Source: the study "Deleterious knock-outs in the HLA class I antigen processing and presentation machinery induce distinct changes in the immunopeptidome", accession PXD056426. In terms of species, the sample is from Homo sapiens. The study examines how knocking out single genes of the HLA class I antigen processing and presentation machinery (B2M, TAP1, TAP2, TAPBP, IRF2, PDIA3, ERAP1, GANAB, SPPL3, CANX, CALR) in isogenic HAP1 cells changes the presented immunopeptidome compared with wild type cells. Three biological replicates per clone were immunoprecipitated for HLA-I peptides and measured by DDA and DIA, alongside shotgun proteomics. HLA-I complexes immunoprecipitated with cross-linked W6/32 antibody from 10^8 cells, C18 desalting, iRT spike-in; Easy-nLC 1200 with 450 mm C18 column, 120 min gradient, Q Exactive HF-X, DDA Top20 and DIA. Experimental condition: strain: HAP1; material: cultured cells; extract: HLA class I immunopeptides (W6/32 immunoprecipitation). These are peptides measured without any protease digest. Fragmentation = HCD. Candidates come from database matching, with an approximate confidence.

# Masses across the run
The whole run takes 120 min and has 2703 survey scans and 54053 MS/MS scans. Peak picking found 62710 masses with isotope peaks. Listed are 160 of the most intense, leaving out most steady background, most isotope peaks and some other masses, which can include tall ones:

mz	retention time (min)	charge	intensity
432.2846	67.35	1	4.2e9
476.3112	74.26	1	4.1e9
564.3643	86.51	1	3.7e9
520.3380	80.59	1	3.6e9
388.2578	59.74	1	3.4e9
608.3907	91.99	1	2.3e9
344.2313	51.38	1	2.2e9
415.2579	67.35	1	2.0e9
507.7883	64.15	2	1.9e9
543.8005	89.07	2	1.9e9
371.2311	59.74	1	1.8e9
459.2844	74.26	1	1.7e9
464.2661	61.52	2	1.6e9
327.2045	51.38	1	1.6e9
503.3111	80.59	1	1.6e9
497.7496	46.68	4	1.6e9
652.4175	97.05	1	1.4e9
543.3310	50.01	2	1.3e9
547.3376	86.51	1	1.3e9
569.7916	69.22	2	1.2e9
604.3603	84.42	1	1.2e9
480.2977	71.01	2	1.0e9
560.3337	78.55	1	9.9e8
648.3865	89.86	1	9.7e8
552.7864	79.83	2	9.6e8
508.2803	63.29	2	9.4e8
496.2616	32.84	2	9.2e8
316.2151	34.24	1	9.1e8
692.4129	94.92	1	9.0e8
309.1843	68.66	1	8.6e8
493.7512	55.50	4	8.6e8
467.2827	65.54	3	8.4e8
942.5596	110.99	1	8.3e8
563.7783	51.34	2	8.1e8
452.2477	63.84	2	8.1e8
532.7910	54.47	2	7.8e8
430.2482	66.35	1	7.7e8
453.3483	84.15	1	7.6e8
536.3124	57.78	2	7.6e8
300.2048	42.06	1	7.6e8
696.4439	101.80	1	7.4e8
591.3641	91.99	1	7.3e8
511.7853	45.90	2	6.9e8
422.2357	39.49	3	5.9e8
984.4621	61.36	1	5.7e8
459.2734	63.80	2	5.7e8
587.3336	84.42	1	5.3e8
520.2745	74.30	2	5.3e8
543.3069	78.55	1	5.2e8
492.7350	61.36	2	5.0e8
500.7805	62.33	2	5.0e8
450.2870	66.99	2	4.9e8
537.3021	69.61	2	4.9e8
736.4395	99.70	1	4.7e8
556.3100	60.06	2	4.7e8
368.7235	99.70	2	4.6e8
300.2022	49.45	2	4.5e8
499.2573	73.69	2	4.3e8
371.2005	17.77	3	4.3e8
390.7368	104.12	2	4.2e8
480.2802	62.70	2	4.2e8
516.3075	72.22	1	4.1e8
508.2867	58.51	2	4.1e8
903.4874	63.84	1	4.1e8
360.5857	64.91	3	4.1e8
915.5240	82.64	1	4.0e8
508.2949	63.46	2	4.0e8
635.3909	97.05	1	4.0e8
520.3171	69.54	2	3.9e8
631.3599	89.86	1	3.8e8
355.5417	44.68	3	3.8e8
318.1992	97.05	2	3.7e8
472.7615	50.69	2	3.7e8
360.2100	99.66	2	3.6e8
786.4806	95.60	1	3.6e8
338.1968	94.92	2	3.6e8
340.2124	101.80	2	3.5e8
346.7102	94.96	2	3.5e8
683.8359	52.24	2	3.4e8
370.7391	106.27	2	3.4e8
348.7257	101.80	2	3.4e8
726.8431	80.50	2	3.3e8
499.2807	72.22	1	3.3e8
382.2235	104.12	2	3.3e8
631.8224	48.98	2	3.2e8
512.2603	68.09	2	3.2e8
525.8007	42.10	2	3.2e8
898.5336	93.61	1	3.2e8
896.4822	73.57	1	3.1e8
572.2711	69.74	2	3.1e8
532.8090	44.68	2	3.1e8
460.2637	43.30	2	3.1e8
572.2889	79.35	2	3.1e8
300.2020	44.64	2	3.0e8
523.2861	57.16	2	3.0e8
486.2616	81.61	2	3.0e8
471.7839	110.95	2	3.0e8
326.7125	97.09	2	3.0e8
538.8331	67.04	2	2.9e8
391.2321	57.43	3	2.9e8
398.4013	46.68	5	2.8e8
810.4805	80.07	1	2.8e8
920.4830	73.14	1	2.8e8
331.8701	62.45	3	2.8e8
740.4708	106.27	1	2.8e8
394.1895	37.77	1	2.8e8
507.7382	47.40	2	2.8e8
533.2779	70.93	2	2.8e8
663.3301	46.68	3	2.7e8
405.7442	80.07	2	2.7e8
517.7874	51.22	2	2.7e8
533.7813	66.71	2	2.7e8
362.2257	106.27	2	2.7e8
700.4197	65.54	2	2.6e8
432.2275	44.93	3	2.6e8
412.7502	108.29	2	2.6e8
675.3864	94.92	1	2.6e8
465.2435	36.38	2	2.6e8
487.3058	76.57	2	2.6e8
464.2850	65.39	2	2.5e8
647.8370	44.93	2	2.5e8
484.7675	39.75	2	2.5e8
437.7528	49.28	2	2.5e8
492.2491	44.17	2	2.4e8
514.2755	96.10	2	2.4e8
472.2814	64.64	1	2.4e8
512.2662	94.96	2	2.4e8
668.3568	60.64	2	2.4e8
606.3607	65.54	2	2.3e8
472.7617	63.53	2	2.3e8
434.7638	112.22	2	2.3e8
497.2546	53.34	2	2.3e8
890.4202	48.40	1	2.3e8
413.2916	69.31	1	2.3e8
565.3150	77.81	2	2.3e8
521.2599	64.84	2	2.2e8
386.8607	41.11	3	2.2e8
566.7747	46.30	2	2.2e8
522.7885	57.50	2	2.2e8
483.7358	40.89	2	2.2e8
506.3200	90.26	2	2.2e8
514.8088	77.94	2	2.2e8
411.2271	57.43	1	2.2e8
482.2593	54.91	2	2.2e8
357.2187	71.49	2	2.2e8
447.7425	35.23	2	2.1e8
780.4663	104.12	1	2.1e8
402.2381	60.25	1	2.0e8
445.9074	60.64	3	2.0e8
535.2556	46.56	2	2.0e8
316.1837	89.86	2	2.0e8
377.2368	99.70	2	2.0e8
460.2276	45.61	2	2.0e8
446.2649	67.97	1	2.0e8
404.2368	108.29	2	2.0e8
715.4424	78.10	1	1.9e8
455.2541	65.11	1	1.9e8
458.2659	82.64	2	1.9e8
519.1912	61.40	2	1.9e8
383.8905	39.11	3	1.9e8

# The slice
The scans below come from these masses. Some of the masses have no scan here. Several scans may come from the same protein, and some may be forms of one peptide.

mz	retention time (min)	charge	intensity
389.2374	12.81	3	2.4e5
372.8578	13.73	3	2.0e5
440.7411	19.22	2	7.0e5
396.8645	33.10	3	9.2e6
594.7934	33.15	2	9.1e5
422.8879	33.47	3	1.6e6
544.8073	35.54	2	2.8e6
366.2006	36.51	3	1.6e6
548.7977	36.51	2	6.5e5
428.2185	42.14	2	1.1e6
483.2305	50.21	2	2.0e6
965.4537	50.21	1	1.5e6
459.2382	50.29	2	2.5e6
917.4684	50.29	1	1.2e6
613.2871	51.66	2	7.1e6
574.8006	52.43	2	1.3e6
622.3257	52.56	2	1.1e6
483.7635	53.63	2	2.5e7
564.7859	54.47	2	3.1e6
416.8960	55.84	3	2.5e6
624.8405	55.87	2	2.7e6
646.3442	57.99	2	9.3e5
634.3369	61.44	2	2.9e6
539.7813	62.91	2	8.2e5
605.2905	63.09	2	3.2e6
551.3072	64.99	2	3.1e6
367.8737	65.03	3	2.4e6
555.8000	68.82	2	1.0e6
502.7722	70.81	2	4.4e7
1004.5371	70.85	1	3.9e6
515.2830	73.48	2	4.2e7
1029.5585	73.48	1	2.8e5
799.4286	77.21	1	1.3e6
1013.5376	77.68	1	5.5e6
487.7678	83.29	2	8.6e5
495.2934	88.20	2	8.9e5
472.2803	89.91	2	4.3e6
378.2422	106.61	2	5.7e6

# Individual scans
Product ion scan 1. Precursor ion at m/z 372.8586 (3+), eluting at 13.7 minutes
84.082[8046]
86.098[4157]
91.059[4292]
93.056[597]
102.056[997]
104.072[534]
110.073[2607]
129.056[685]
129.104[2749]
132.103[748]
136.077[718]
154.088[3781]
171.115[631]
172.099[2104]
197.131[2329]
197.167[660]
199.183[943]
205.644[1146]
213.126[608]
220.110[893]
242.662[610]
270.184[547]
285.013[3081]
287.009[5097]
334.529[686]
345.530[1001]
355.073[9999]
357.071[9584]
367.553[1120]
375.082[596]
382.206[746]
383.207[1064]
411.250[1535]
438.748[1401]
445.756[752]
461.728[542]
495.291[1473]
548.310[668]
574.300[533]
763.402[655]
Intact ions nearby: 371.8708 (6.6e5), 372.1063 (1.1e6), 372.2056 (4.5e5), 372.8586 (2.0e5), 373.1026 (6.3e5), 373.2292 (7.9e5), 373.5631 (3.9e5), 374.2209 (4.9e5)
Putative peptide: no peptide assigned

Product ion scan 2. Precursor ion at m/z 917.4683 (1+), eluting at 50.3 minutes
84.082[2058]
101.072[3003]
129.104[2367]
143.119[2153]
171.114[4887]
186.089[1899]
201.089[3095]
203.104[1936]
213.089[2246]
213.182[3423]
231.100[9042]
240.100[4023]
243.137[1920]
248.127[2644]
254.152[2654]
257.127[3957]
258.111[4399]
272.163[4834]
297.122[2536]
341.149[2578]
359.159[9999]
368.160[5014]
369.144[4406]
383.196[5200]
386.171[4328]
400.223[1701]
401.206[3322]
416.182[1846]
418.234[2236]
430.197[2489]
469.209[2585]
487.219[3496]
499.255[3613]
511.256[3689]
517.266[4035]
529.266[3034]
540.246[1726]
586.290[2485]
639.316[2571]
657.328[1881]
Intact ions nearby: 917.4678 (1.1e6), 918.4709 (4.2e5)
Putative peptide: AVTEQGAEL
Assignment confidence: near certain
Peak identities:
imm Q	101.072
a(2)+	143.119
b(2)+	171.114
internal GAE-H2O	240.100
y(2)-H2O+	243.137
internal QGA	257.127
internal GAE	258.111
b(3)+	272.163
internal TEQ-H2O	341.149
internal TEQ	359.159
b(4)-H2O+	383.196
internal EQGA	386.171
b(4)+	401.206
internal TEQG	416.182
y(5)-H2O+	499.255
b(5)-H2O+	511.256
y(5)+	517.266
b(5)+	529.266
b(6)+	586.290
b(7)-H2O+	639.316
b(7)+	657.328

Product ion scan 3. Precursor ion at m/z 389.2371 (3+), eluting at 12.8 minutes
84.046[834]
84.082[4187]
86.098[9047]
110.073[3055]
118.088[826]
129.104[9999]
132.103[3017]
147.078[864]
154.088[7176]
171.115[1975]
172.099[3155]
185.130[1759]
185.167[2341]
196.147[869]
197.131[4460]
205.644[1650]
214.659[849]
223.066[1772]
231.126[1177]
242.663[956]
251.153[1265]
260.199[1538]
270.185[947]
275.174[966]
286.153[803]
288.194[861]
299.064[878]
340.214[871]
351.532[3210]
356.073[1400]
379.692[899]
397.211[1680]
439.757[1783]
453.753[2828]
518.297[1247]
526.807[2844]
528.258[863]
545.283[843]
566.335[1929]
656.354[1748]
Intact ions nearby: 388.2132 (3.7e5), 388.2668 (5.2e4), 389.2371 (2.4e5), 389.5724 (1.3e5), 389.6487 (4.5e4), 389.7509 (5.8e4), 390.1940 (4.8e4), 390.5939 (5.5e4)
Putative peptide: REQNKHIKL
Assignment confidence: near certain
Peak identities:
imm E-H2O	84.046
imm K-NH3	84.082
imm L/I	86.098
imm H	110.073
y(1)+	132.103
y(2)+	260.199
b(2)+	286.153
b(6)++	397.211
b(7)++	453.753
b(4)+	528.258
b(5)+	656.354

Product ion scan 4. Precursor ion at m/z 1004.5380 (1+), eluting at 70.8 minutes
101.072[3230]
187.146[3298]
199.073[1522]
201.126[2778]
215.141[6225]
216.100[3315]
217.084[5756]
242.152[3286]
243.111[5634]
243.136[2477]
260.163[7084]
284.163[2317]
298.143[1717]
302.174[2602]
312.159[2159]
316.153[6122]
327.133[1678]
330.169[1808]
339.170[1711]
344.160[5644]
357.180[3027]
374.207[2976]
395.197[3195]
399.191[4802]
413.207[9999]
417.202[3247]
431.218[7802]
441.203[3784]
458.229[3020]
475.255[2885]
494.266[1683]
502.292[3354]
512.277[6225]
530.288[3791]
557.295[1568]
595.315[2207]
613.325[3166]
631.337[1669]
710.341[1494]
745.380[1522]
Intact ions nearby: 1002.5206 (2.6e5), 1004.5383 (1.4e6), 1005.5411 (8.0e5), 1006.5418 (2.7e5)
Putative peptide: TLSEVTNQL
Assignment confidence: near certain
Peak identities:
imm Q	101.072
a(2)+	187.146
internal SE-H2O	199.073
internal LS	201.126
b(2)+	215.141
internal TN	216.100
internal SE	217.084
y(2)-H2O+	242.152
internal NQ	243.111
y(2)+	260.163
internal SEV-H2O	298.143
b(3)+	302.174
internal LSE-H2O	312.159
internal SEV	316.153
internal LSE	330.169
internal TNQ	344.160
y(3)+	374.207
b(4)-H2O+	413.207
internal SEVT	417.202
b(4)+	431.218
y(4)-NH3+	458.229
y(4)+	475.255
a(5)+	502.292
b(5)-H2O+	512.277
b(5)+	530.288
y(5)-NH3+	557.295
b(6)-H2O+	613.325
b(6)+	631.337
b(7)+	745.380

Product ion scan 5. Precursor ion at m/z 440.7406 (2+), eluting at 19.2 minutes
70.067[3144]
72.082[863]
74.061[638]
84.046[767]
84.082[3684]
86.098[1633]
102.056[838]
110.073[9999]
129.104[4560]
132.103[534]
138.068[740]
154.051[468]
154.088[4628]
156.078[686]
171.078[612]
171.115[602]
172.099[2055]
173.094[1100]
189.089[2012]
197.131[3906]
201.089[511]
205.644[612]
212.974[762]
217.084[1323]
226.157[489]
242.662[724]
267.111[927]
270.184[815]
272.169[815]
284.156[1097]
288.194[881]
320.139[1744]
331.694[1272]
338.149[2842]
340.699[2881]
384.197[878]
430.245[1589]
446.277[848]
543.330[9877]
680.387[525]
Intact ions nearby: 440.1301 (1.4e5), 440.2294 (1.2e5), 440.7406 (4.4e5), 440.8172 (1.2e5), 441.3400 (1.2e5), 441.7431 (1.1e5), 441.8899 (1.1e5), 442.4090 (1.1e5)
Putative peptide: AEHPGTRL
Assignment confidence: likely
Other possibilities: AEHPLSRA - long shot
More than one sequence is compatible with the scan.
Peak identities (best match):
imm P	70.067
imm T	74.061
imm E-H2O	84.046
imm L/I	86.098
imm E	102.056
imm H	110.073
y(1)+	132.103
a(2)+	173.094
b(2)+	201.089
internal EH	267.111
y(5)++	272.169
b(3)-H2O+	320.139
y(6)-H2O++	331.694
b(3)+	338.149
y(6)++	340.699
y(4)+	446.277
y(5)+	543.330
y(6)+	680.387

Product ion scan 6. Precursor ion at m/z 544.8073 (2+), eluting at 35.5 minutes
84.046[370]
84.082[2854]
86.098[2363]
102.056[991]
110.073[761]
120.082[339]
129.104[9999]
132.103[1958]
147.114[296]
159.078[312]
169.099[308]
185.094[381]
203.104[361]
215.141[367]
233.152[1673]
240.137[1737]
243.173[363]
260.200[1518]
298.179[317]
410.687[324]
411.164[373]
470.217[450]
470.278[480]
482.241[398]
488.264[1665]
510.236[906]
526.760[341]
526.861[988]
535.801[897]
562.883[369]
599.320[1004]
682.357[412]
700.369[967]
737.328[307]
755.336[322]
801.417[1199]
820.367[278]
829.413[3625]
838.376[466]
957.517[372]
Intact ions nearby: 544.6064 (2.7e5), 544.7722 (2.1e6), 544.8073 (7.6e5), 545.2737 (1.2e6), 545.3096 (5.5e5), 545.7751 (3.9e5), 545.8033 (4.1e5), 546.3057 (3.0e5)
Putative peptide: RLAEETEKL
Assignment confidence: near certain
Peak identities:
imm E-H2O	84.046
imm K-NH3	84.082
imm L/I	86.098
imm E	102.056
y(1)+	132.103
y(2)-NH3+	243.173
y(2)+	260.200
b(4)+	470.278
precursor-H2O++	535.801
b(5)+	599.320
b(6)-H2O+	682.357
b(6)+	700.369
a(7)+	801.417
b(7)+	829.413
b(8)+	957.517

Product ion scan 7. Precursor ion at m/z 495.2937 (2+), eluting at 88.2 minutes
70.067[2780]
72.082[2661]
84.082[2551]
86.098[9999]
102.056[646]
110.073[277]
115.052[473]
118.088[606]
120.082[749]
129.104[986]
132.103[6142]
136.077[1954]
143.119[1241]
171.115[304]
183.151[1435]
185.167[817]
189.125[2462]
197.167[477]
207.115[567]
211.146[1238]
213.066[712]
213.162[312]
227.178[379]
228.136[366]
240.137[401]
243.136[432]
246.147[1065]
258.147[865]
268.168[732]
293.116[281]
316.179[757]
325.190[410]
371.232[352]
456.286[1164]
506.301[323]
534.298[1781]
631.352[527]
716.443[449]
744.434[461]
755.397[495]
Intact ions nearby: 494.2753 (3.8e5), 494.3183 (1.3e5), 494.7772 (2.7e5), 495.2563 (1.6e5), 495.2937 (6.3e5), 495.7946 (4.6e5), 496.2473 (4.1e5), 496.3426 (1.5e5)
Putative peptide: KEYLPIGGL
Assignment confidence: very likely
Peak identities:
imm P	70.067
imm K-NH3	84.082
imm L/I	86.098
imm E	102.056
internal GG	115.052
y(1)+	132.103
imm Y	136.077
y(2)-H2O+	171.115
internal LP-CO	183.151
y(2)+	189.125
internal LP	211.146
y(3)-H2O+	228.136
b(2)-H2O+	240.137
y(3)+	246.147
b(2)+	258.147
internal PIG	268.168
internal EY	293.116
b(5)++	316.179
internal PIGG	325.190
y(5)+	456.286
a(4)+	506.301
b(4)+	534.298
b(5)+	631.352
a(6)+	716.443
b(6)+	744.434

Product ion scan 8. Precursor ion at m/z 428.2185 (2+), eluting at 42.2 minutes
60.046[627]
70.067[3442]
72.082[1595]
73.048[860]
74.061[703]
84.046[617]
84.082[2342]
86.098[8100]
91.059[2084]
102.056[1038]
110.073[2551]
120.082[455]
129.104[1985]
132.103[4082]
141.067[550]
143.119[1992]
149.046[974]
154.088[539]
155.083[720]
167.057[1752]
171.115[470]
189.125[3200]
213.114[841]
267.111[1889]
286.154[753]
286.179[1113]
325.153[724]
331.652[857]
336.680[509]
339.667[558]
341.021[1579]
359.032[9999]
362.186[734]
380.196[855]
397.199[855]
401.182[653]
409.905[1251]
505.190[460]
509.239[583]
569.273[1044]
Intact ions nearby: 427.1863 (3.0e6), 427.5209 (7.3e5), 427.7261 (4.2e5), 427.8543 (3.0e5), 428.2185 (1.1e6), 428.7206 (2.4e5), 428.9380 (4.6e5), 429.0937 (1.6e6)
Putative peptide: HEIEGTGL
Assignment confidence: near certain
Peak identities:
imm T	74.061
imm E-H2O	84.046
imm L/I	86.098
imm E	102.056
imm H	110.073
y(1)+	132.103
y(2)-H2O+	171.115
y(2)+	189.125
b(2)+	267.111
b(6)-H2O++	325.153
b(3)-H2O+	362.186
b(3)+	380.196
b(4)+	509.239

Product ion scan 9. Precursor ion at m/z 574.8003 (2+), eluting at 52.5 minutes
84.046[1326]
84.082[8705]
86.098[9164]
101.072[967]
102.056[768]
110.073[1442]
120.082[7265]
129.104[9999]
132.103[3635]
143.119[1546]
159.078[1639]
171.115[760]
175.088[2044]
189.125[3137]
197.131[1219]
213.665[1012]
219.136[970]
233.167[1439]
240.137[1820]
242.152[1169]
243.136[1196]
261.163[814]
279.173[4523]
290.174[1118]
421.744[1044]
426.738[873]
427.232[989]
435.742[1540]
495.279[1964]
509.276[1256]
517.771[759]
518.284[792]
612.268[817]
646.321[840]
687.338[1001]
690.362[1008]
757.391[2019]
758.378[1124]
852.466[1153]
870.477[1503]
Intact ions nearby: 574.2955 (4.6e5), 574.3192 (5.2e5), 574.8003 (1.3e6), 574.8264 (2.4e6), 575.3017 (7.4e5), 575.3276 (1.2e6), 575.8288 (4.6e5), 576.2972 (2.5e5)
Putative peptide: KESNDLATTGL
Assignment confidence: near certain
Peak identities:
imm E-H2O	84.046
imm K-NH3	84.082
imm L/I	86.098
imm E	102.056
y(1)+	132.103
y(2)-H2O+	171.115
y(2)+	189.125
b(2)-H2O+	240.137
y(3)+	290.174
b(6)+	687.338
b(7)+	758.378

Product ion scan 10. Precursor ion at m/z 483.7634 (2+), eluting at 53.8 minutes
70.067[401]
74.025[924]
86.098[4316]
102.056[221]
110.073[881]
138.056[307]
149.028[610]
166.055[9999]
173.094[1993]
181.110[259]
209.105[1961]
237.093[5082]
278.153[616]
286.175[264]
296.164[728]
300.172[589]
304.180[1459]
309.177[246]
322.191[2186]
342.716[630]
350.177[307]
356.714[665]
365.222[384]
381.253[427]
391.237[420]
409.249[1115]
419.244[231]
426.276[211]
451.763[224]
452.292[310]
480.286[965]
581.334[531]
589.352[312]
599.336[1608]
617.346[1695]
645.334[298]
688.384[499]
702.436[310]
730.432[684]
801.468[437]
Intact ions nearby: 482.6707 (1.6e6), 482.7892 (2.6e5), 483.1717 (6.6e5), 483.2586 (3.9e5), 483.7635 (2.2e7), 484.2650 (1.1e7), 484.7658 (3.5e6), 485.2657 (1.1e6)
Putative peptide: HAIPPTLAM[+15.9949]
Assignment confidence: very likely
Peak identities:
imm P	70.067
imm L/I	86.098
y(1)-CH4SO+	102.056
imm H	110.073
y(1)+	166.055
y(2)-CH4SO+	173.094
a(2)+	181.110
b(2)+	209.105
y(2)+	237.093
internal PPT-H2O	278.153
y(3)-CH4SO+	286.175
internal PPT	296.164
b(6)-H2O++	300.172
b(3)-H2O+	304.180
b(6)++	309.177
b(3)+	322.191
y(3)+	350.177
b(7)-H2O++	356.714
internal IPPT	409.249
b(4)+	419.244
precursor-CH4SO++	451.763
internal PPTLA	480.286
y(6)-CH4SO+	581.334
a(6)+	589.352
b(6)-H2O+	599.336
b(6)+	617.346
y(6)+	645.334
a(7)+	702.436
b(7)+	730.432
b(8)+	801.468

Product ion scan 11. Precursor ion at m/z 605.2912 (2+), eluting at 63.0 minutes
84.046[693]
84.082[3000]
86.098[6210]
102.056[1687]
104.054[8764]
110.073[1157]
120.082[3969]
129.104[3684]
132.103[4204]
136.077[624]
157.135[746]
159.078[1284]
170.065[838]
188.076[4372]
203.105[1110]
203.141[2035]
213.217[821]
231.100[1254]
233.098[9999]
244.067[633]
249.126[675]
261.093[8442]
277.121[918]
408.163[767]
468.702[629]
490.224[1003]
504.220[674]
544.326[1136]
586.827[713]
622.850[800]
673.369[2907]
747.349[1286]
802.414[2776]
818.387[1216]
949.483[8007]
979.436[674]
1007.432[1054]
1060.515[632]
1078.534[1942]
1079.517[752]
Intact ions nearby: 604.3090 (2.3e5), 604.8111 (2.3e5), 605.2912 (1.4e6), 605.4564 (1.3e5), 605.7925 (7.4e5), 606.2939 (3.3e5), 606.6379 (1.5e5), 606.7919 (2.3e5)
Putative peptide: MEFEERNAAL
Assignment confidence: near certain
Peak identities:
imm E-H2O	84.046
imm L/I	86.098
imm E	102.056
imm M	104.054
imm F	120.082
y(1)+	132.103
y(2)+	203.141
a(2)+	233.098
internal EF-CO	249.126
b(2)+	261.093
internal EF	277.121
b(3)+	408.163
b(7)++	468.702
b(8)++	504.220
y(5)+	544.326
y(6)+	673.369
y(7)+	802.414
y(8)+	949.483
a(8)+	979.436
b(8)+	1007.432
y(9)-H2O+	1060.515
y(9)+	1078.534

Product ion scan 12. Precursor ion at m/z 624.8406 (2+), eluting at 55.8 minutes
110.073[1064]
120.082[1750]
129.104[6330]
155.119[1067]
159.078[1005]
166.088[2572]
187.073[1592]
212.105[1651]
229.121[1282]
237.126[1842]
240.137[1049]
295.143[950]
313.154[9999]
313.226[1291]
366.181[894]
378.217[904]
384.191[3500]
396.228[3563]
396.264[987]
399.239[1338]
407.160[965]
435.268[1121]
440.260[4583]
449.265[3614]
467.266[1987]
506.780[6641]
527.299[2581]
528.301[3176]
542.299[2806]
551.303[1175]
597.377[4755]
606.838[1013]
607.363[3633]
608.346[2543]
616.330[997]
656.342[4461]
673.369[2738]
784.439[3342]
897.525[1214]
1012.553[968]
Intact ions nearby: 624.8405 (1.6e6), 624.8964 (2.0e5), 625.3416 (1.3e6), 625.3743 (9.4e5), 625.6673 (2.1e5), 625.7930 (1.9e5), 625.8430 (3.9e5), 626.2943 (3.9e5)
Putative peptide: REIQEKLDAF
Assignment confidence: near certain
Peak identities:
imm F	120.082
internal DA-CO	159.078
y(1)+	166.088
internal DA	187.073
internal LD	229.121
y(2)+	237.126
b(3)+	399.239
b(7)-H2O++	440.260
b(7)++	449.265
b(8)++	506.780
b(4)+	527.299
b(9)++	542.299
precursor-NH3++	616.330
b(5)+	656.342
b(6)+	784.439
b(7)+	897.525
b(8)+	1012.553

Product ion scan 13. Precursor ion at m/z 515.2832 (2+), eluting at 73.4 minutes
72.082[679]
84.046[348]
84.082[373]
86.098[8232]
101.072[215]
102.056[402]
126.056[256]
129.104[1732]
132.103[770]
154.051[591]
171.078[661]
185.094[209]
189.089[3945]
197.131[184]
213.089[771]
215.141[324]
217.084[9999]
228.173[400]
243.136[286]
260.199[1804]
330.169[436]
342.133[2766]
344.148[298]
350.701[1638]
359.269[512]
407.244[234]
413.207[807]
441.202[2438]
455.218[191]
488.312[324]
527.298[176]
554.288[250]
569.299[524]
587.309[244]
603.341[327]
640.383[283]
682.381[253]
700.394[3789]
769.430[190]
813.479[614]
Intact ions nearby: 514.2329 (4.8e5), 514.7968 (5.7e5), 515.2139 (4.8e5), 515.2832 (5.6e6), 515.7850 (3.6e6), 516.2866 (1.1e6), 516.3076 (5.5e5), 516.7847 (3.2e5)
Putative peptide: SEIPDEVKL
Assignment confidence: near certain
Peak identities:
imm V	72.082
imm E-H2O	84.046
imm K-NH3	84.082
imm L/I	86.098
imm E	102.056
y(1)+	132.103
internal PD-CO	185.094
a(2)+	189.089
internal PD	213.089
internal EI-CO	215.141
b(2)+	217.084
internal VK	228.173
internal EI	243.136
y(2)+	260.199
b(3)+	330.169
internal PDE	342.133
internal DEV	344.148
y(6)++	350.701
y(3)+	359.269
y(7)++	407.244
internal PDEV	441.202
internal EIPD	455.218
y(4)+	488.312
internal PDEVK	569.299
y(5)+	603.341
y(6)-H2O+	682.381
y(6)+	700.394
y(7)+	813.479

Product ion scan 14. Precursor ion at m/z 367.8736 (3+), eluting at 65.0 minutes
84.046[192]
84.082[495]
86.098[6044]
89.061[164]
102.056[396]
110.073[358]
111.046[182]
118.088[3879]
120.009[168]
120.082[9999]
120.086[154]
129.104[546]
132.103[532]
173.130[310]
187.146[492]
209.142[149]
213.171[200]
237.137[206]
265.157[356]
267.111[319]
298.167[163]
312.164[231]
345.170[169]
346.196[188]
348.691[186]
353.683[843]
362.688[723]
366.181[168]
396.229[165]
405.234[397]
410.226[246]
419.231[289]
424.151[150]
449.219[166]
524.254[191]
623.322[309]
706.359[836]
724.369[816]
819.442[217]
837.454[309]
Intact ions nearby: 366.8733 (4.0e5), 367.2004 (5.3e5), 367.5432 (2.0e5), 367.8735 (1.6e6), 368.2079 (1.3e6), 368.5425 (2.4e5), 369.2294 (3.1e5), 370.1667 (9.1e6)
Putative peptide: KEHEVTIFV
Assignment confidence: near certain
Peak identities:
imm E-H2O	84.046
imm K-NH3	84.082
imm L/I	86.098
imm E	102.056
imm H	110.073
y(1)+	118.088
imm F	120.082
y(2)+	265.157
internal EH	267.111
b(5)++	312.164
b(6)-H2O++	353.683
b(6)++	362.688
internal HEV	366.181
b(7)-H2O++	410.226
b(7)++	419.231
b(4)+	524.254
b(5)+	623.322
b(6)-H2O+	706.359
b(6)+	724.369
b(7)-H2O+	819.442
b(7)+	837.454

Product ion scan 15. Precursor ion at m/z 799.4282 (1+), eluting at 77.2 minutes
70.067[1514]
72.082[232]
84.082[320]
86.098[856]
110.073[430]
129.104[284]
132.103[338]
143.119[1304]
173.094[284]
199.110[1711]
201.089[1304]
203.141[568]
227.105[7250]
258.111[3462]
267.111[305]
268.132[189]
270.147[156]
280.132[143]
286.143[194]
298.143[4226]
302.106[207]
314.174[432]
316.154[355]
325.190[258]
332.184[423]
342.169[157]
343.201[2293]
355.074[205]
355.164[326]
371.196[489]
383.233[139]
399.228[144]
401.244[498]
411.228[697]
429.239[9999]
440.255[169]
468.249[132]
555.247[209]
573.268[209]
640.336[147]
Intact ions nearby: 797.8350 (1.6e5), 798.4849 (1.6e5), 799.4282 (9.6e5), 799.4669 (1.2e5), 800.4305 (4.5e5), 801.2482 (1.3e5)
Putative peptide: AEGIPEAL
Assignment confidence: near certain
Peak identities:
imm P	70.067
imm L/I	86.098
y(1)+	132.103
a(2)+	173.094
internal PE-CO	199.110
b(2)+	201.089
y(2)+	203.141
internal PE	227.105
b(3)+	258.111
internal PEA-H2O	280.132
internal PEA	298.143
y(3)-H2O+	314.174
y(3)+	332.184
a(4)+	343.201
b(4)+	371.196
y(4)-H2O+	411.228
y(4)+	429.239
a(5)+	440.255
b(5)+	468.249

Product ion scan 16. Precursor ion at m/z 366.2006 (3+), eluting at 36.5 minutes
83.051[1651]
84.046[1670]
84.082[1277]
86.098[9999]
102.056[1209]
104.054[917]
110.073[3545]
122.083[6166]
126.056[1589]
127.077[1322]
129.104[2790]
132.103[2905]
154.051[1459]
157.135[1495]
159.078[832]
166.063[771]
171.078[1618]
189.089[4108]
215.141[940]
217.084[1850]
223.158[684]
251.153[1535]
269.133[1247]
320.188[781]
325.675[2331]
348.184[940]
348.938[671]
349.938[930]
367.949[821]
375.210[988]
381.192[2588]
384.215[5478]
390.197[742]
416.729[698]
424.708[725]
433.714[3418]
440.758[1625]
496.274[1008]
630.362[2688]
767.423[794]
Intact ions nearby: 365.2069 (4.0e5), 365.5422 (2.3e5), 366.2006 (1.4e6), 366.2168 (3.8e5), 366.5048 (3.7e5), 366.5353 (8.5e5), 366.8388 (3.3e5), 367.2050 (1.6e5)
Putative peptide: SELHQRDVL
Assignment confidence: near certain
Peak identities:
imm E-H2O	84.046
imm L/I	86.098
imm E	102.056
imm H	110.073
y(1)+	132.103
a(2)+	189.089
b(2)+	217.084
internal LH-CO	223.158
internal LH	251.153
y(6)-H2O++	375.210
y(6)++	384.215
b(7)-H2O++	424.708
b(7)++	433.714
y(7)++	440.758
y(8)-H2O++	496.274
y(5)+	630.362
y(6)+	767.423

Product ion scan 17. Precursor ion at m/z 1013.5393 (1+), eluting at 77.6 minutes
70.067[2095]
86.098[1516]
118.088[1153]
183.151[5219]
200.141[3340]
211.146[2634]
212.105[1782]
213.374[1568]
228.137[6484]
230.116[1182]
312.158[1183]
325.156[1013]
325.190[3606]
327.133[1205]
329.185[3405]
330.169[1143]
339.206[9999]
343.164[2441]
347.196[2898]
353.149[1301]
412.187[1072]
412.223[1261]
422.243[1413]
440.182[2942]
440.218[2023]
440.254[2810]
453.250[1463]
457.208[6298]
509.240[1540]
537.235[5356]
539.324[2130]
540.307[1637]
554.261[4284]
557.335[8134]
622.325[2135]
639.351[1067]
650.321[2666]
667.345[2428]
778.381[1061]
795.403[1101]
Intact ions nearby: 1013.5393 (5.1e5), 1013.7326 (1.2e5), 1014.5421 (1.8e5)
Putative peptide: NLDNPIQTV
Assignment confidence: near certain
Peak identities:
imm P	70.067
imm L/I	86.098
y(1)+	118.088
internal PI-CO	183.151
a(2)+	200.141
internal PI	211.146
internal NP	212.105
b(2)+	228.137
internal QT	230.116
internal NPI	325.190
internal DNP	327.133
y(3)-H2O+	329.185
internal PIQ	339.206
b(3)+	343.164
y(3)+	347.196
b(4)-NH3+	440.182
internal LDNP	440.218
internal PIQT	440.254
internal NPIQ	453.250
b(4)+	457.208
b(5)-NH3+	537.235
y(5)-H2O+	539.324
y(5)-NH3+	540.307
b(5)+	554.261
y(5)+	557.335
a(6)+	639.351
b(6)-NH3+	650.321
b(6)+	667.345
b(7)-NH3+	778.381
b(7)+	795.403

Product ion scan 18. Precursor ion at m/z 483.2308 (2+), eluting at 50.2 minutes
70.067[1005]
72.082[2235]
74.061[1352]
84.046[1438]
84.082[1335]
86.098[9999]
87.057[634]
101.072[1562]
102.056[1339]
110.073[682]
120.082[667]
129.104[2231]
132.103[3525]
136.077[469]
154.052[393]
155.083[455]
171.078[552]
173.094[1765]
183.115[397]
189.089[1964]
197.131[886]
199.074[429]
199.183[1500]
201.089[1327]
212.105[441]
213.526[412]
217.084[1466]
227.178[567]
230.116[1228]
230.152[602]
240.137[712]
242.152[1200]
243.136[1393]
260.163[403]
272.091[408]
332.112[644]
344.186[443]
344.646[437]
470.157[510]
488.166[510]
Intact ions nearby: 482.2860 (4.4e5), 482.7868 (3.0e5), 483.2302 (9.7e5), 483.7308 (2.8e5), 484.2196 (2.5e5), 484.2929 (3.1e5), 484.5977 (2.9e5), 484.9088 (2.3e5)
Putative peptide: SEDSSVTQI
Assignment confidence: near certain
Peak identities:
imm V	72.082
imm T	74.061
imm E-H2O	84.046
imm L/I	86.098
imm Q	101.072
imm E	102.056
y(1)+	132.103
a(2)+	189.089
b(2)-H2O+	199.074
internal TQ-H2O	212.105
b(2)+	217.084
internal TQ	230.116
y(2)-H2O+	242.152
y(2)-NH3+	243.136
y(2)+	260.163
b(3)+	332.112
y(3)-NH3+	344.186
b(5)-H2O+	488.166

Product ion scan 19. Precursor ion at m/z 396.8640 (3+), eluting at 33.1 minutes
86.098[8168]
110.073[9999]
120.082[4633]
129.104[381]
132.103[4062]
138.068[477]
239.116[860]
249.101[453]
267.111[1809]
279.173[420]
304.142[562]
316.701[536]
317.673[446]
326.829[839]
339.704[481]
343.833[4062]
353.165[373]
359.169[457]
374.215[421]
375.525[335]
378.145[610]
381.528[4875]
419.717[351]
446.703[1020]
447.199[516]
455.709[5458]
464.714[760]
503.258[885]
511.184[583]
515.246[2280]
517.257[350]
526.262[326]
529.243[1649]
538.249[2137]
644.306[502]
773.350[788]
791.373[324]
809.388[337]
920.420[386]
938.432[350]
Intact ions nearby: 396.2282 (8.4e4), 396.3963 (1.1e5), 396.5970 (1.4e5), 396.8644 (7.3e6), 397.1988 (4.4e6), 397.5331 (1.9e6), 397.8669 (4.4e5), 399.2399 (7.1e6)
Putative peptide: HEEDRKDFL
Assignment confidence: near certain
Peak identities:
imm L/I	86.098
imm H	110.073
imm F	120.082
y(1)+	132.103
a(2)+	239.116
b(2)-H2O+	249.101
b(2)+	267.111
y(2)+	279.173
y(5)++	339.704
b(3)-H2O+	378.145
b(7)-H2O++	446.703
b(7)-NH3++	447.199
b(7)++	455.709
b(4)+	511.184
y(8)-H2O++	517.257
y(8)++	526.262
b(8)++	529.243

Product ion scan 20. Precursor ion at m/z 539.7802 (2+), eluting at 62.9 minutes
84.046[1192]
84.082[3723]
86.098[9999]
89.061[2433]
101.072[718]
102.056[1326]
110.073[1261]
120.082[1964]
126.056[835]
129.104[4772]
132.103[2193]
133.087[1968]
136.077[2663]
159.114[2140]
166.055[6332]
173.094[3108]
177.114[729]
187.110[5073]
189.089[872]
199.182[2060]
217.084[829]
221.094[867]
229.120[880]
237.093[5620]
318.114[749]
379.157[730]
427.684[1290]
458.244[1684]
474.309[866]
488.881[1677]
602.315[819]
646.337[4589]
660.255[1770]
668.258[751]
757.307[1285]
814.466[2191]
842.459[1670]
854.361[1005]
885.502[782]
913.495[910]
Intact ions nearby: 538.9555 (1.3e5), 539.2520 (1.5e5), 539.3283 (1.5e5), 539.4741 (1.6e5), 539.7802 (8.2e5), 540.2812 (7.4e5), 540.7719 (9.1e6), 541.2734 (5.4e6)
Putative peptide: RLFNDPVAM[+15.9949]
Assignment confidence: very likely
Peak identities:
imm L/I	86.098
y(1)-CH4SO+	102.056
imm F	120.082
y(1)+	166.055
y(2)-CH4SO+	173.094
y(2)+	237.093
b(5)+	646.337
a(7)+	814.466
b(7)+	842.459
a(8)+	885.502
b(8)+	913.495

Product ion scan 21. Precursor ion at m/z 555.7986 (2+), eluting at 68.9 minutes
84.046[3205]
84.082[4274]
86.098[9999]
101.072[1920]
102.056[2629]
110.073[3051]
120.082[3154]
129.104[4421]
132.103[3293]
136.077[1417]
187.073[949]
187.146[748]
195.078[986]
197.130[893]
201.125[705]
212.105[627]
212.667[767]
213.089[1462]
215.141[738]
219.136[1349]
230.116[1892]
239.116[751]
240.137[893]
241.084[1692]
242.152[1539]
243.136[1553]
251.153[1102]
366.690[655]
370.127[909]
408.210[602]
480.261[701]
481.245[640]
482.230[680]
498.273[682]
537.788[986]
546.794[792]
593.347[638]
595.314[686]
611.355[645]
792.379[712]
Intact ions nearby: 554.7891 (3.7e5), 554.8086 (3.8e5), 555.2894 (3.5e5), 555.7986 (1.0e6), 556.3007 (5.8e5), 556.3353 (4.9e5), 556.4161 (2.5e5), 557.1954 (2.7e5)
Putative peptide: QEELLHTQL
Assignment confidence: very likely
Peak identities:
imm E-H2O	84.046
imm L/I	86.098
a(1)+	101.072
imm E	102.056
imm H	110.073
y(1)+	132.103
a(2)+	230.116
internal HT	239.116
b(2)-NH3+	241.084
y(2)-H2O+	242.152
y(2)-NH3+	243.136
internal LH	251.153
b(6)-H2O++	366.690
b(3)-NH3+	370.127
y(4)-H2O+	480.261
y(4)-NH3+	481.245
b(4)-H2O+	482.230
y(4)+	498.273
precursor-H2O++	546.794
y(5)-H2O+	593.347
b(5)-H2O+	595.314
y(5)+	611.355

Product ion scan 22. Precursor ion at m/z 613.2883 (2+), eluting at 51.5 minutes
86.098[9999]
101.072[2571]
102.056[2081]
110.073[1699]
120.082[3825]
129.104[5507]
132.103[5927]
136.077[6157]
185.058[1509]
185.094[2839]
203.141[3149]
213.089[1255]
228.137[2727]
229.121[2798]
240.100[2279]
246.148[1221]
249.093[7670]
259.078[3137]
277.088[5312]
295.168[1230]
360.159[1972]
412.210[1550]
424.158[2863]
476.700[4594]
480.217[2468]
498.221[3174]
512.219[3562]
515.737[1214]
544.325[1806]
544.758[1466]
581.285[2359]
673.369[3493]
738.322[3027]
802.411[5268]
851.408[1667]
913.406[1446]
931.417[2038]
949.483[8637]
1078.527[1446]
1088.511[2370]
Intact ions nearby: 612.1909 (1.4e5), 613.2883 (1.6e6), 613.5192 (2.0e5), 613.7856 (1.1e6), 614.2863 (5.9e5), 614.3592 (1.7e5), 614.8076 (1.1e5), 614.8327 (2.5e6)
Against scan 11, the neutral mass is about 15.99 Da heavier. Recurring here: that scan's y(1)+, y(2)+, y(5)+, y(6)+, y(7)+, y(8)+ and y(9)+. Moved by the same mass, divided by the ion's charge: scan 11's b(2)+ to 277.088, b(3)+ to 424.158, b(7)++ to 476.700, b(8)++ to 512.219.
Putative peptide: M[+15.9949]EFEERNAAL
Assignment confidence: near certain
Peak identities:
imm L/I	86.098
imm E	102.056
imm F	120.082
y(1)+	132.103
y(2)+	203.141
b(2)-CH4SO+	213.089
a(2)+	249.093
b(2)-H2O+	259.078
b(2)+	277.088
b(3)-CH4SO+	360.159
b(3)+	424.158
b(7)++	476.700
b(8)++	512.219
y(5)+	544.325
precursor-CH4SO++	581.285
y(6)+	673.369
y(7)+	802.411
y(8)+	949.483
y(9)+	1078.527

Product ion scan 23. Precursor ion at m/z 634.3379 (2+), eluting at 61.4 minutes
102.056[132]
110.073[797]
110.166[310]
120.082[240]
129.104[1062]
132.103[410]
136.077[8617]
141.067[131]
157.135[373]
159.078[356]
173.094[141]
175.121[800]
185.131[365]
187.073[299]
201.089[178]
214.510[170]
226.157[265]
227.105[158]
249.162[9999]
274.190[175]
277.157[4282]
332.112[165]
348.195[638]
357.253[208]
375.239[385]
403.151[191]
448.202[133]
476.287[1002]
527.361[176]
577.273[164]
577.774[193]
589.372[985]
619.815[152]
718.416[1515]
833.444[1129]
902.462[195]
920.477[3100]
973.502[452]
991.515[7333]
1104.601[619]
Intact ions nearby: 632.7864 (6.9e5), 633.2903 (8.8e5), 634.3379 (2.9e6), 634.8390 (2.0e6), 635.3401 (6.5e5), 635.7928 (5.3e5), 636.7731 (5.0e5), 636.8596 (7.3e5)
Putative peptide: YLASDEITTVR
Assignment confidence: near certain
Peak identities:
imm E	102.056
imm Y	136.077
internal AS-H2O	141.067
internal LA-CO	157.135
internal AS	159.078
y(1)+	175.121
internal LA	185.131
a(2)+	249.162
y(2)+	274.190
b(2)+	277.157
internal SDE	332.112
b(3)+	348.195
y(3)+	375.239
internal ASDE	403.151
y(4)+	476.287
y(5)+	589.372
y(6)+	718.416
y(7)+	833.444
y(8)-H2O+	902.462
y(8)+	920.477
y(9)-H2O+	973.502
y(9)+	991.515
y(10)+	1104.601

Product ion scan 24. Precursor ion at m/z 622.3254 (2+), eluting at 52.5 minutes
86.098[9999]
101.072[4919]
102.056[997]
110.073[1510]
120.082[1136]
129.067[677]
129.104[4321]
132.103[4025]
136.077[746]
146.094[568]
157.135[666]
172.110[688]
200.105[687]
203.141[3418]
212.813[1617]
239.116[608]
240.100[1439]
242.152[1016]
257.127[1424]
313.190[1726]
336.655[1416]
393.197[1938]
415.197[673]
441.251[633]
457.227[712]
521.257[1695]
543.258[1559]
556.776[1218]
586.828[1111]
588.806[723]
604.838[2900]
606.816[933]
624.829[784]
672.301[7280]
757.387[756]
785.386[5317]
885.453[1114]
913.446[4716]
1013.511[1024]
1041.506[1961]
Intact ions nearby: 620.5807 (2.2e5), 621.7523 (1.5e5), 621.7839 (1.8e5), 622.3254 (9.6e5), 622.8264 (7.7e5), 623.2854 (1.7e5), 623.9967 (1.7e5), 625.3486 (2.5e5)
Putative peptide: REEQELQQAL
Assignment confidence: near certain
Peak identities:
imm L/I	86.098
imm Q	101.072
imm E	102.056
y(1)+	132.103
internal QA-CO	172.110
internal QA	200.105
y(2)+	203.141
internal LQ	242.152
internal QQ	257.127
y(3)-H2O+	313.190
b(5)++	336.655
b(6)++	393.197
b(3)+	415.197
y(4)-H2O+	441.251
b(7)++	457.227
b(8)++	521.257
b(4)+	543.258
b(9)++	556.776
b(5)+	672.301
a(6)+	757.387
b(6)+	785.386
a(7)+	885.453
b(7)+	913.446
a(8)+	1013.511
b(8)+	1041.506

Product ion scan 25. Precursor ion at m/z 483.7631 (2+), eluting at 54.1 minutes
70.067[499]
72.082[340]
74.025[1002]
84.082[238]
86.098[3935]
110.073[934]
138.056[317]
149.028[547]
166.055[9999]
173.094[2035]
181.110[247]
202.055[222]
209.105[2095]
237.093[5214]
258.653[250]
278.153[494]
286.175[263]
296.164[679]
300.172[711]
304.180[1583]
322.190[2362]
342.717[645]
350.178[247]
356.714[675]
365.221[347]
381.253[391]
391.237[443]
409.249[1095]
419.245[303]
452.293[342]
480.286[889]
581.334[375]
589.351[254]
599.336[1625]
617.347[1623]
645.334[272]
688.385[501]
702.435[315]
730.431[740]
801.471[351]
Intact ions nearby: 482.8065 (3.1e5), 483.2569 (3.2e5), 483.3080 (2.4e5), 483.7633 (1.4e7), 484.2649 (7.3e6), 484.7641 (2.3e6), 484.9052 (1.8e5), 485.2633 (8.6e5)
Same precursor as scan 10 and at about the same time. Shared peaks include scan 10's b(4)+, b(6)+, b(7)+, b(8)+, y(1)+, y(2)+, y(3)+ and y(6)+.
Putative peptide: HAIPPTLAM[+15.9949]
Assignment confidence: near certain
Peak identities:
imm P	70.067
imm L/I	86.098
imm H	110.073
y(1)+	166.055
y(2)-CH4SO+	173.094
a(2)+	181.110
b(2)+	209.105
y(2)+	237.093
b(5)++	258.653
internal PPT-H2O	278.153
y(3)-CH4SO+	286.175
internal PPT	296.164
b(6)-H2O++	300.172
b(3)-H2O+	304.180
b(3)+	322.190
y(3)+	350.178
b(7)-H2O++	356.714
internal IPPT	409.249
b(4)+	419.245
internal PPTLA	480.286
y(6)-CH4SO+	581.334
a(6)+	589.351
b(6)-H2O+	599.336
b(6)+	617.347
y(6)+	645.334
a(7)+	702.435
b(7)+	730.431
b(8)+	801.471

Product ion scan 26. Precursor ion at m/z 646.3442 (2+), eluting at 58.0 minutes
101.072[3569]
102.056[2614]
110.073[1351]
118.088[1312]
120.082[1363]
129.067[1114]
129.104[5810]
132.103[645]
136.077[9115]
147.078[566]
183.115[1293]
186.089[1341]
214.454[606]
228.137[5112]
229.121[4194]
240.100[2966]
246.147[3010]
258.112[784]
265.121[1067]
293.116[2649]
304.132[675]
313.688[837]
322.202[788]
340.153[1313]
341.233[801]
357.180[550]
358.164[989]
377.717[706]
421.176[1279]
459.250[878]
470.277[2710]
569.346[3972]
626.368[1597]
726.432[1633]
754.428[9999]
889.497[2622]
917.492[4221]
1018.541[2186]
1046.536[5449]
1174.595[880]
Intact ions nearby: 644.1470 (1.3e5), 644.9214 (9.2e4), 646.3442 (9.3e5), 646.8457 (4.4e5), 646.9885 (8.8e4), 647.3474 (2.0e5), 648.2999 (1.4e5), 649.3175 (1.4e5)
Putative peptide: RLAEVGQYEQV
Assignment confidence: near certain
Peak identities:
imm Q	101.072
imm E	102.056
y(1)+	118.088
imm Y	136.077
internal GQ	186.089
y(2)-H2O+	228.137
y(2)-NH3+	229.121
internal EQ-H2O	240.100
y(2)+	246.147
internal EQ	258.112
internal YE-CO	265.121
internal YE	293.116
b(6)++	313.688
b(3)+	341.233
y(3)-H2O+	357.180
y(3)-NH3+	358.164
b(7)++	377.717
internal QYE	421.176
b(8)++	459.250
b(4)+	470.277
b(5)+	569.346
b(6)+	626.368
a(7)+	726.432
b(7)+	754.428
a(8)+	889.497
b(8)+	917.492
a(9)+	1018.541
b(9)+	1046.536
b(10)+	1174.595

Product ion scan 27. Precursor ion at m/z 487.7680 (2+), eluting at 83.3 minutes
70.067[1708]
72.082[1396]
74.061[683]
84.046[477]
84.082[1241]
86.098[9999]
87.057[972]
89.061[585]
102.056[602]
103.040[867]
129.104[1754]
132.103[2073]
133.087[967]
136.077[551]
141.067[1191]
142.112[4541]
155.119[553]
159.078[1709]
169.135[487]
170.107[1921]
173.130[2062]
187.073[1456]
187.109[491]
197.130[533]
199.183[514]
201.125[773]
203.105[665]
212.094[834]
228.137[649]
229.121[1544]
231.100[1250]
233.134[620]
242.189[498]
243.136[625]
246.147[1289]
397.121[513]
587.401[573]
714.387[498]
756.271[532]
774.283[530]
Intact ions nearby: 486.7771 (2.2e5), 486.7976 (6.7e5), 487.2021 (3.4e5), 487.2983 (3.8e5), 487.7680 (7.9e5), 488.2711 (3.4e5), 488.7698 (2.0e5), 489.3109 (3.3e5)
Putative peptide: TEITNGINL
Assignment confidence: very likely
Peak identities:
a(1)+	74.061
imm E-H2O	84.046
imm L/I	86.098
imm N	87.057
imm E	102.056
y(1)+	132.103
a(2)+	203.105
y(2)-H2O+	228.137
y(2)-NH3+	229.121
b(2)+	231.100
y(2)+	246.147

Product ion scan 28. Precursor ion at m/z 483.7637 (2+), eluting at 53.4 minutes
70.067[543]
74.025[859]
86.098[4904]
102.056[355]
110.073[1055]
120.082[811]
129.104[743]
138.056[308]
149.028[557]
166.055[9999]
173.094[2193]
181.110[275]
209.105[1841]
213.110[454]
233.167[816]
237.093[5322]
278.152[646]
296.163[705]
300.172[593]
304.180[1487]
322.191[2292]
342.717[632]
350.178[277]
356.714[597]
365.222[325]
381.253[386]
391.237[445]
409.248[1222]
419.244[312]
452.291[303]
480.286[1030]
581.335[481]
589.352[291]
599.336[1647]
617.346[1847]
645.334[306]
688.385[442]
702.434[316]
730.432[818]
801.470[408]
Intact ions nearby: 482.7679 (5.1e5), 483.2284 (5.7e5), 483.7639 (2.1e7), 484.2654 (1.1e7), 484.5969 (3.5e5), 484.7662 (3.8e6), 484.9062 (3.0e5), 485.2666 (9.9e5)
The same precursor as scan 10 and at about the same time. The peaks in common include scan 10's b(4)+, b(6)+, b(7)+, b(8)+, y(1)+, y(2)+, y(3)+ and y(6)+.
Putative peptide: HAIPPTLAM[+15.9949]
Assignment confidence: very likely
Peak identities:
imm P	70.067
imm L/I	86.098
y(1)-CH4SO+	102.056
imm H	110.073
y(1)+	166.055
y(2)-CH4SO+	173.094
a(2)+	181.110
b(2)+	209.105
y(2)+	237.093
internal PPT-H2O	278.152
internal PPT	296.163
b(6)-H2O++	300.172
b(3)-H2O+	304.180
b(3)+	322.191
y(3)+	350.178
b(7)-H2O++	356.714
internal IPPT	409.248
b(4)+	419.244
internal PPTLA	480.286
y(6)-CH4SO+	581.335
a(6)+	589.352
b(6)-H2O+	599.336
b(6)+	617.346
y(6)+	645.334
a(7)+	702.434
b(7)+	730.432
b(8)+	801.470

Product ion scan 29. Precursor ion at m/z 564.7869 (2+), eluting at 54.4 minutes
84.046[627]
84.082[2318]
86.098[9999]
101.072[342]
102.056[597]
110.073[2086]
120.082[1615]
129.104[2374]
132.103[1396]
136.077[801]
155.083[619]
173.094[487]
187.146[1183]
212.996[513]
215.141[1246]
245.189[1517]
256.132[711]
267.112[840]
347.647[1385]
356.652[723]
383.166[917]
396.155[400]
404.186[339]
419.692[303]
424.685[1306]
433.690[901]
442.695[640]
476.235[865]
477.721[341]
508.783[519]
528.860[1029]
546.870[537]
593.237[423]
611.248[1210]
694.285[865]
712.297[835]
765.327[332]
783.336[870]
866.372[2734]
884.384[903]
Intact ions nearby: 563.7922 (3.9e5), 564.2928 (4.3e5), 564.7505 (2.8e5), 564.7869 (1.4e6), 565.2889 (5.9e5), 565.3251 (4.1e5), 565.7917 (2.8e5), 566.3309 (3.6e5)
Putative peptide: HEESQTATLL
Assignment confidence: near certain
Peak identities:
imm E-H2O	84.046
imm L/I	86.098
imm Q	101.072
imm E	102.056
imm H	110.073
y(1)+	132.103
internal TA-H2O	155.083
internal TA	173.094
internal TL-CO	187.146
internal TL	215.141
y(2)+	245.189
b(2)+	267.112
b(6)-H2O++	347.647
b(6)++	356.652
b(7)-H2O++	383.166
b(3)+	396.155
b(8)-H2O++	433.690
b(8)++	442.695
b(5)-H2O+	593.237
b(5)+	611.248
b(6)-H2O+	694.285
b(6)+	712.297
b(7)-H2O+	765.327
b(7)+	783.336
b(8)-H2O+	866.372
b(8)+	884.384

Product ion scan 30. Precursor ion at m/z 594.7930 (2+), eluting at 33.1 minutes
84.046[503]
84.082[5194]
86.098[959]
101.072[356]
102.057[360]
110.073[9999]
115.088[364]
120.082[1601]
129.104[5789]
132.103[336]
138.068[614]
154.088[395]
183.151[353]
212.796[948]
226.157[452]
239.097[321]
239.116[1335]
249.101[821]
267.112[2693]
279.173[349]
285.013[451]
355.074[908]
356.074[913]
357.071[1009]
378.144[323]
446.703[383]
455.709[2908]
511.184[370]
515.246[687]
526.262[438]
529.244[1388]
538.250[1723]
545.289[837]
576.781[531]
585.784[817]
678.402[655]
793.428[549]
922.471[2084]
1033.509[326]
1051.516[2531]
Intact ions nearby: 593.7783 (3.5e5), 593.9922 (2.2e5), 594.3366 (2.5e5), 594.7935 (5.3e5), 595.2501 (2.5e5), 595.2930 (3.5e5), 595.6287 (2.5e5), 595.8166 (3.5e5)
Same neutral mass as scan 19, in a different charge state and at about the same time. The peaks in common include scan 19's b(2)+, b(4)+, b(7)++, b(8)++, y(1)+, y(2)+ and y(8)++.
Putative peptide: HEEDRKDFL
Assignment confidence: near certain
Peak identities:
imm E-H2O	84.046
imm K-NH3	84.082
imm L/I	86.098
imm E	102.057
imm H	110.073
imm F	120.082
y(1)+	132.103
a(2)+	239.116
b(2)-H2O+	249.101
b(2)+	267.112
y(2)+	279.173
b(3)-H2O+	378.144
b(7)-H2O++	446.703
b(7)++	455.709
b(4)+	511.184
y(8)++	526.262
b(8)++	529.244
precursor-H2O++	585.784
y(5)+	678.402
y(6)+	793.428
y(7)+	922.471
y(8)-H2O+	1033.509
y(8)+	1051.516

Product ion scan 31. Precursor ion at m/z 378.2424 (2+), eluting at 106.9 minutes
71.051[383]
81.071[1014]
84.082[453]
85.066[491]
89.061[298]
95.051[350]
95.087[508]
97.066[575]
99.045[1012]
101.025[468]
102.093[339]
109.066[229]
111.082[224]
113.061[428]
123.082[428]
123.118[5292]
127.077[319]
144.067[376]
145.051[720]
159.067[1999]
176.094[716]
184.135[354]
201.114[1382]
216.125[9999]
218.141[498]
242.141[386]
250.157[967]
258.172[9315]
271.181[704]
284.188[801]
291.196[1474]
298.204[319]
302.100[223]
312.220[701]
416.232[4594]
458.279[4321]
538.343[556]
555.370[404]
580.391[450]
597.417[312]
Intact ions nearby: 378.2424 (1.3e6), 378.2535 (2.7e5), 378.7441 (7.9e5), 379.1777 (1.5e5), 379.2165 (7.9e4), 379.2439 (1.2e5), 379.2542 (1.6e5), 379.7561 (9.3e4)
Putative peptide: unidentified

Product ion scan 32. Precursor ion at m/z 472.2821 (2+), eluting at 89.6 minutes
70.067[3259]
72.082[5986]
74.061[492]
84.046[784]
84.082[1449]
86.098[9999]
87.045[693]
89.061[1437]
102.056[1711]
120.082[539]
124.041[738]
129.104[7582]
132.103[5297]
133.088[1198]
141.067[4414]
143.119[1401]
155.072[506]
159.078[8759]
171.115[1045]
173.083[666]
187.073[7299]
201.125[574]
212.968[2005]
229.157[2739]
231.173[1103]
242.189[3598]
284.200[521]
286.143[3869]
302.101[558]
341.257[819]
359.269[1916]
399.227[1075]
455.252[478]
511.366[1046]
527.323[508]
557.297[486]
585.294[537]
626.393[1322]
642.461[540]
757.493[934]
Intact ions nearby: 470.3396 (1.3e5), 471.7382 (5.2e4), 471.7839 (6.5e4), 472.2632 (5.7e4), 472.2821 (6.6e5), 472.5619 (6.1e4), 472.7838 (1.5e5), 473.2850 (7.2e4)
Putative peptide: DAVLGEKVL
Assignment confidence: likely
Other possibilities: GEDGLLKVL - long shot
More than one sequence is compatible with the scan.
Peak identities (best match):
imm V	72.082
imm E-H2O	84.046
imm K-NH3	84.082
imm L/I	86.098
imm E	102.056
y(1)+	132.103
internal AV-CO	143.119
a(2)+	159.078
internal AV	171.115
b(2)+	187.073
y(2)+	231.173
internal AVL	284.200
b(3)+	286.143
y(3)-H2O+	341.257
y(3)+	359.269
b(4)+	399.227
y(5)-H2O+	527.323
a(6)+	557.297
b(6)+	585.294
y(7)+	757.493

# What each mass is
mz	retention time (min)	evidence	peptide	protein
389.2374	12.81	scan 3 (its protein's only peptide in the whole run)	REQNKHIKL	CCDC15 (rests on one peptide)
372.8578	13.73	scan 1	no label	-
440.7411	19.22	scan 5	AEHPGTRL (uncertain)	TOPBP1, if the peptide is right
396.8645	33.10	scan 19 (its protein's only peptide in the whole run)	HEEDRKDFL	NCOA3 (rests on one peptide)
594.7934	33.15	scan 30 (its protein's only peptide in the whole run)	HEEDRKDFL	NCOA3 (rests on one peptide)
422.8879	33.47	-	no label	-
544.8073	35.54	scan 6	RLAEETEKL	KIF15
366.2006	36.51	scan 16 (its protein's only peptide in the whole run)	SELHQRDVL	TBCC (rests on one peptide)
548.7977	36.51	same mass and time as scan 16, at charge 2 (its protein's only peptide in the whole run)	SELHQRDVL	TBCC (rests on one peptide)
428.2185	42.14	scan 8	HEIEGTGL	NIBAN2
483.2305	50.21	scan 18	SEDSSVTQI	RPN2
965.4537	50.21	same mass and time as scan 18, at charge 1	SEDSSVTQI	RPN2
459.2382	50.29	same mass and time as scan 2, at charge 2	AVTEQGAEL	YWHAQ
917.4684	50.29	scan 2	AVTEQGAEL	YWHAQ
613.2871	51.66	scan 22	M[+15.9949]EFEERNAAL	HMG20A
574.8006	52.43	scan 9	KESNDLATTGL	HMG20A
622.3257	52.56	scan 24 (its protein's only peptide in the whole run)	REEQELQQAL	USP37 (rests on one peptide)
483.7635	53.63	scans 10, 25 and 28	HAIPPTLAM[+15.9949]	CNOT1
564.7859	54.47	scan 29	HEESQTATLL	RABEPK
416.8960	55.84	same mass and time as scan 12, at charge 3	REIQEKLDAF	OPA1
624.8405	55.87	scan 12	REIQEKLDAF	OPA1
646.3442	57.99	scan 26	RLAEVGQYEQV	CNOT1
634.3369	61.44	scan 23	YLASDEITTVR	OPA1
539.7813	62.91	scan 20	RLFNDPVAM[+15.9949]	ALG3
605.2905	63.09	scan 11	MEFEERNAAL	HMG20A
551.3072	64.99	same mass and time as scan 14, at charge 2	KEHEVTIFV	ACLY
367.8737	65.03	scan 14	KEHEVTIFV	ACLY
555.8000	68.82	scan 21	QEELLHTQL	OPA1
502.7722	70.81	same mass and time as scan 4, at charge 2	TLSEVTNQL	SIK2
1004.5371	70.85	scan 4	TLSEVTNQL	SIK2
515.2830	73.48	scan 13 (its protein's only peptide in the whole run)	SEIPDEVKL	STK39 (rests on one peptide)
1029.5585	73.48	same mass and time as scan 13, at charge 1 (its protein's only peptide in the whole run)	SEIPDEVKL	STK39 (rests on one peptide)
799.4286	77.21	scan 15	AEGIPEAL	ACLY
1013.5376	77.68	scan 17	NLDNPIQTV	NOMO1 (or a close relative)
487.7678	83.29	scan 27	TEITNGINL	TOPBP1
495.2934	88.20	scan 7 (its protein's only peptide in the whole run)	KEYLPIGGL	GOT2 (rests on one peptide)
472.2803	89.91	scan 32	DAVLGEKVL (uncertain)	-
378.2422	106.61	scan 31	no label	-

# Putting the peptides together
- Scans 9, 11 and 22: 2 peptides of High mobility group protein 20A (HMG20A, Q9NP66). These scans cover residues 21-31 and 244-253 of its 347 residues.
- Scans 10, 25, 26 and 28: 2 peptides of CCR4-NOT transcription complex subunit 1 (CNOT1, A5YKK6). These scans cover residues 459-469 and 1624-1632 of its 2376 residues.
- Scans 12, 21 and 23: 3 peptides of Dynamin-like GTPase OPA1, mitochondrial (OPA1, O60313). These scans cover residues 219-227, 808-818 and 943-952 of its 960 residues.
- Scans 14 and 15: 2 peptides of ATP-citrate synthase (ACLY, P53396). These scans cover residues 369-377 and 598-605 of its 1101 residues.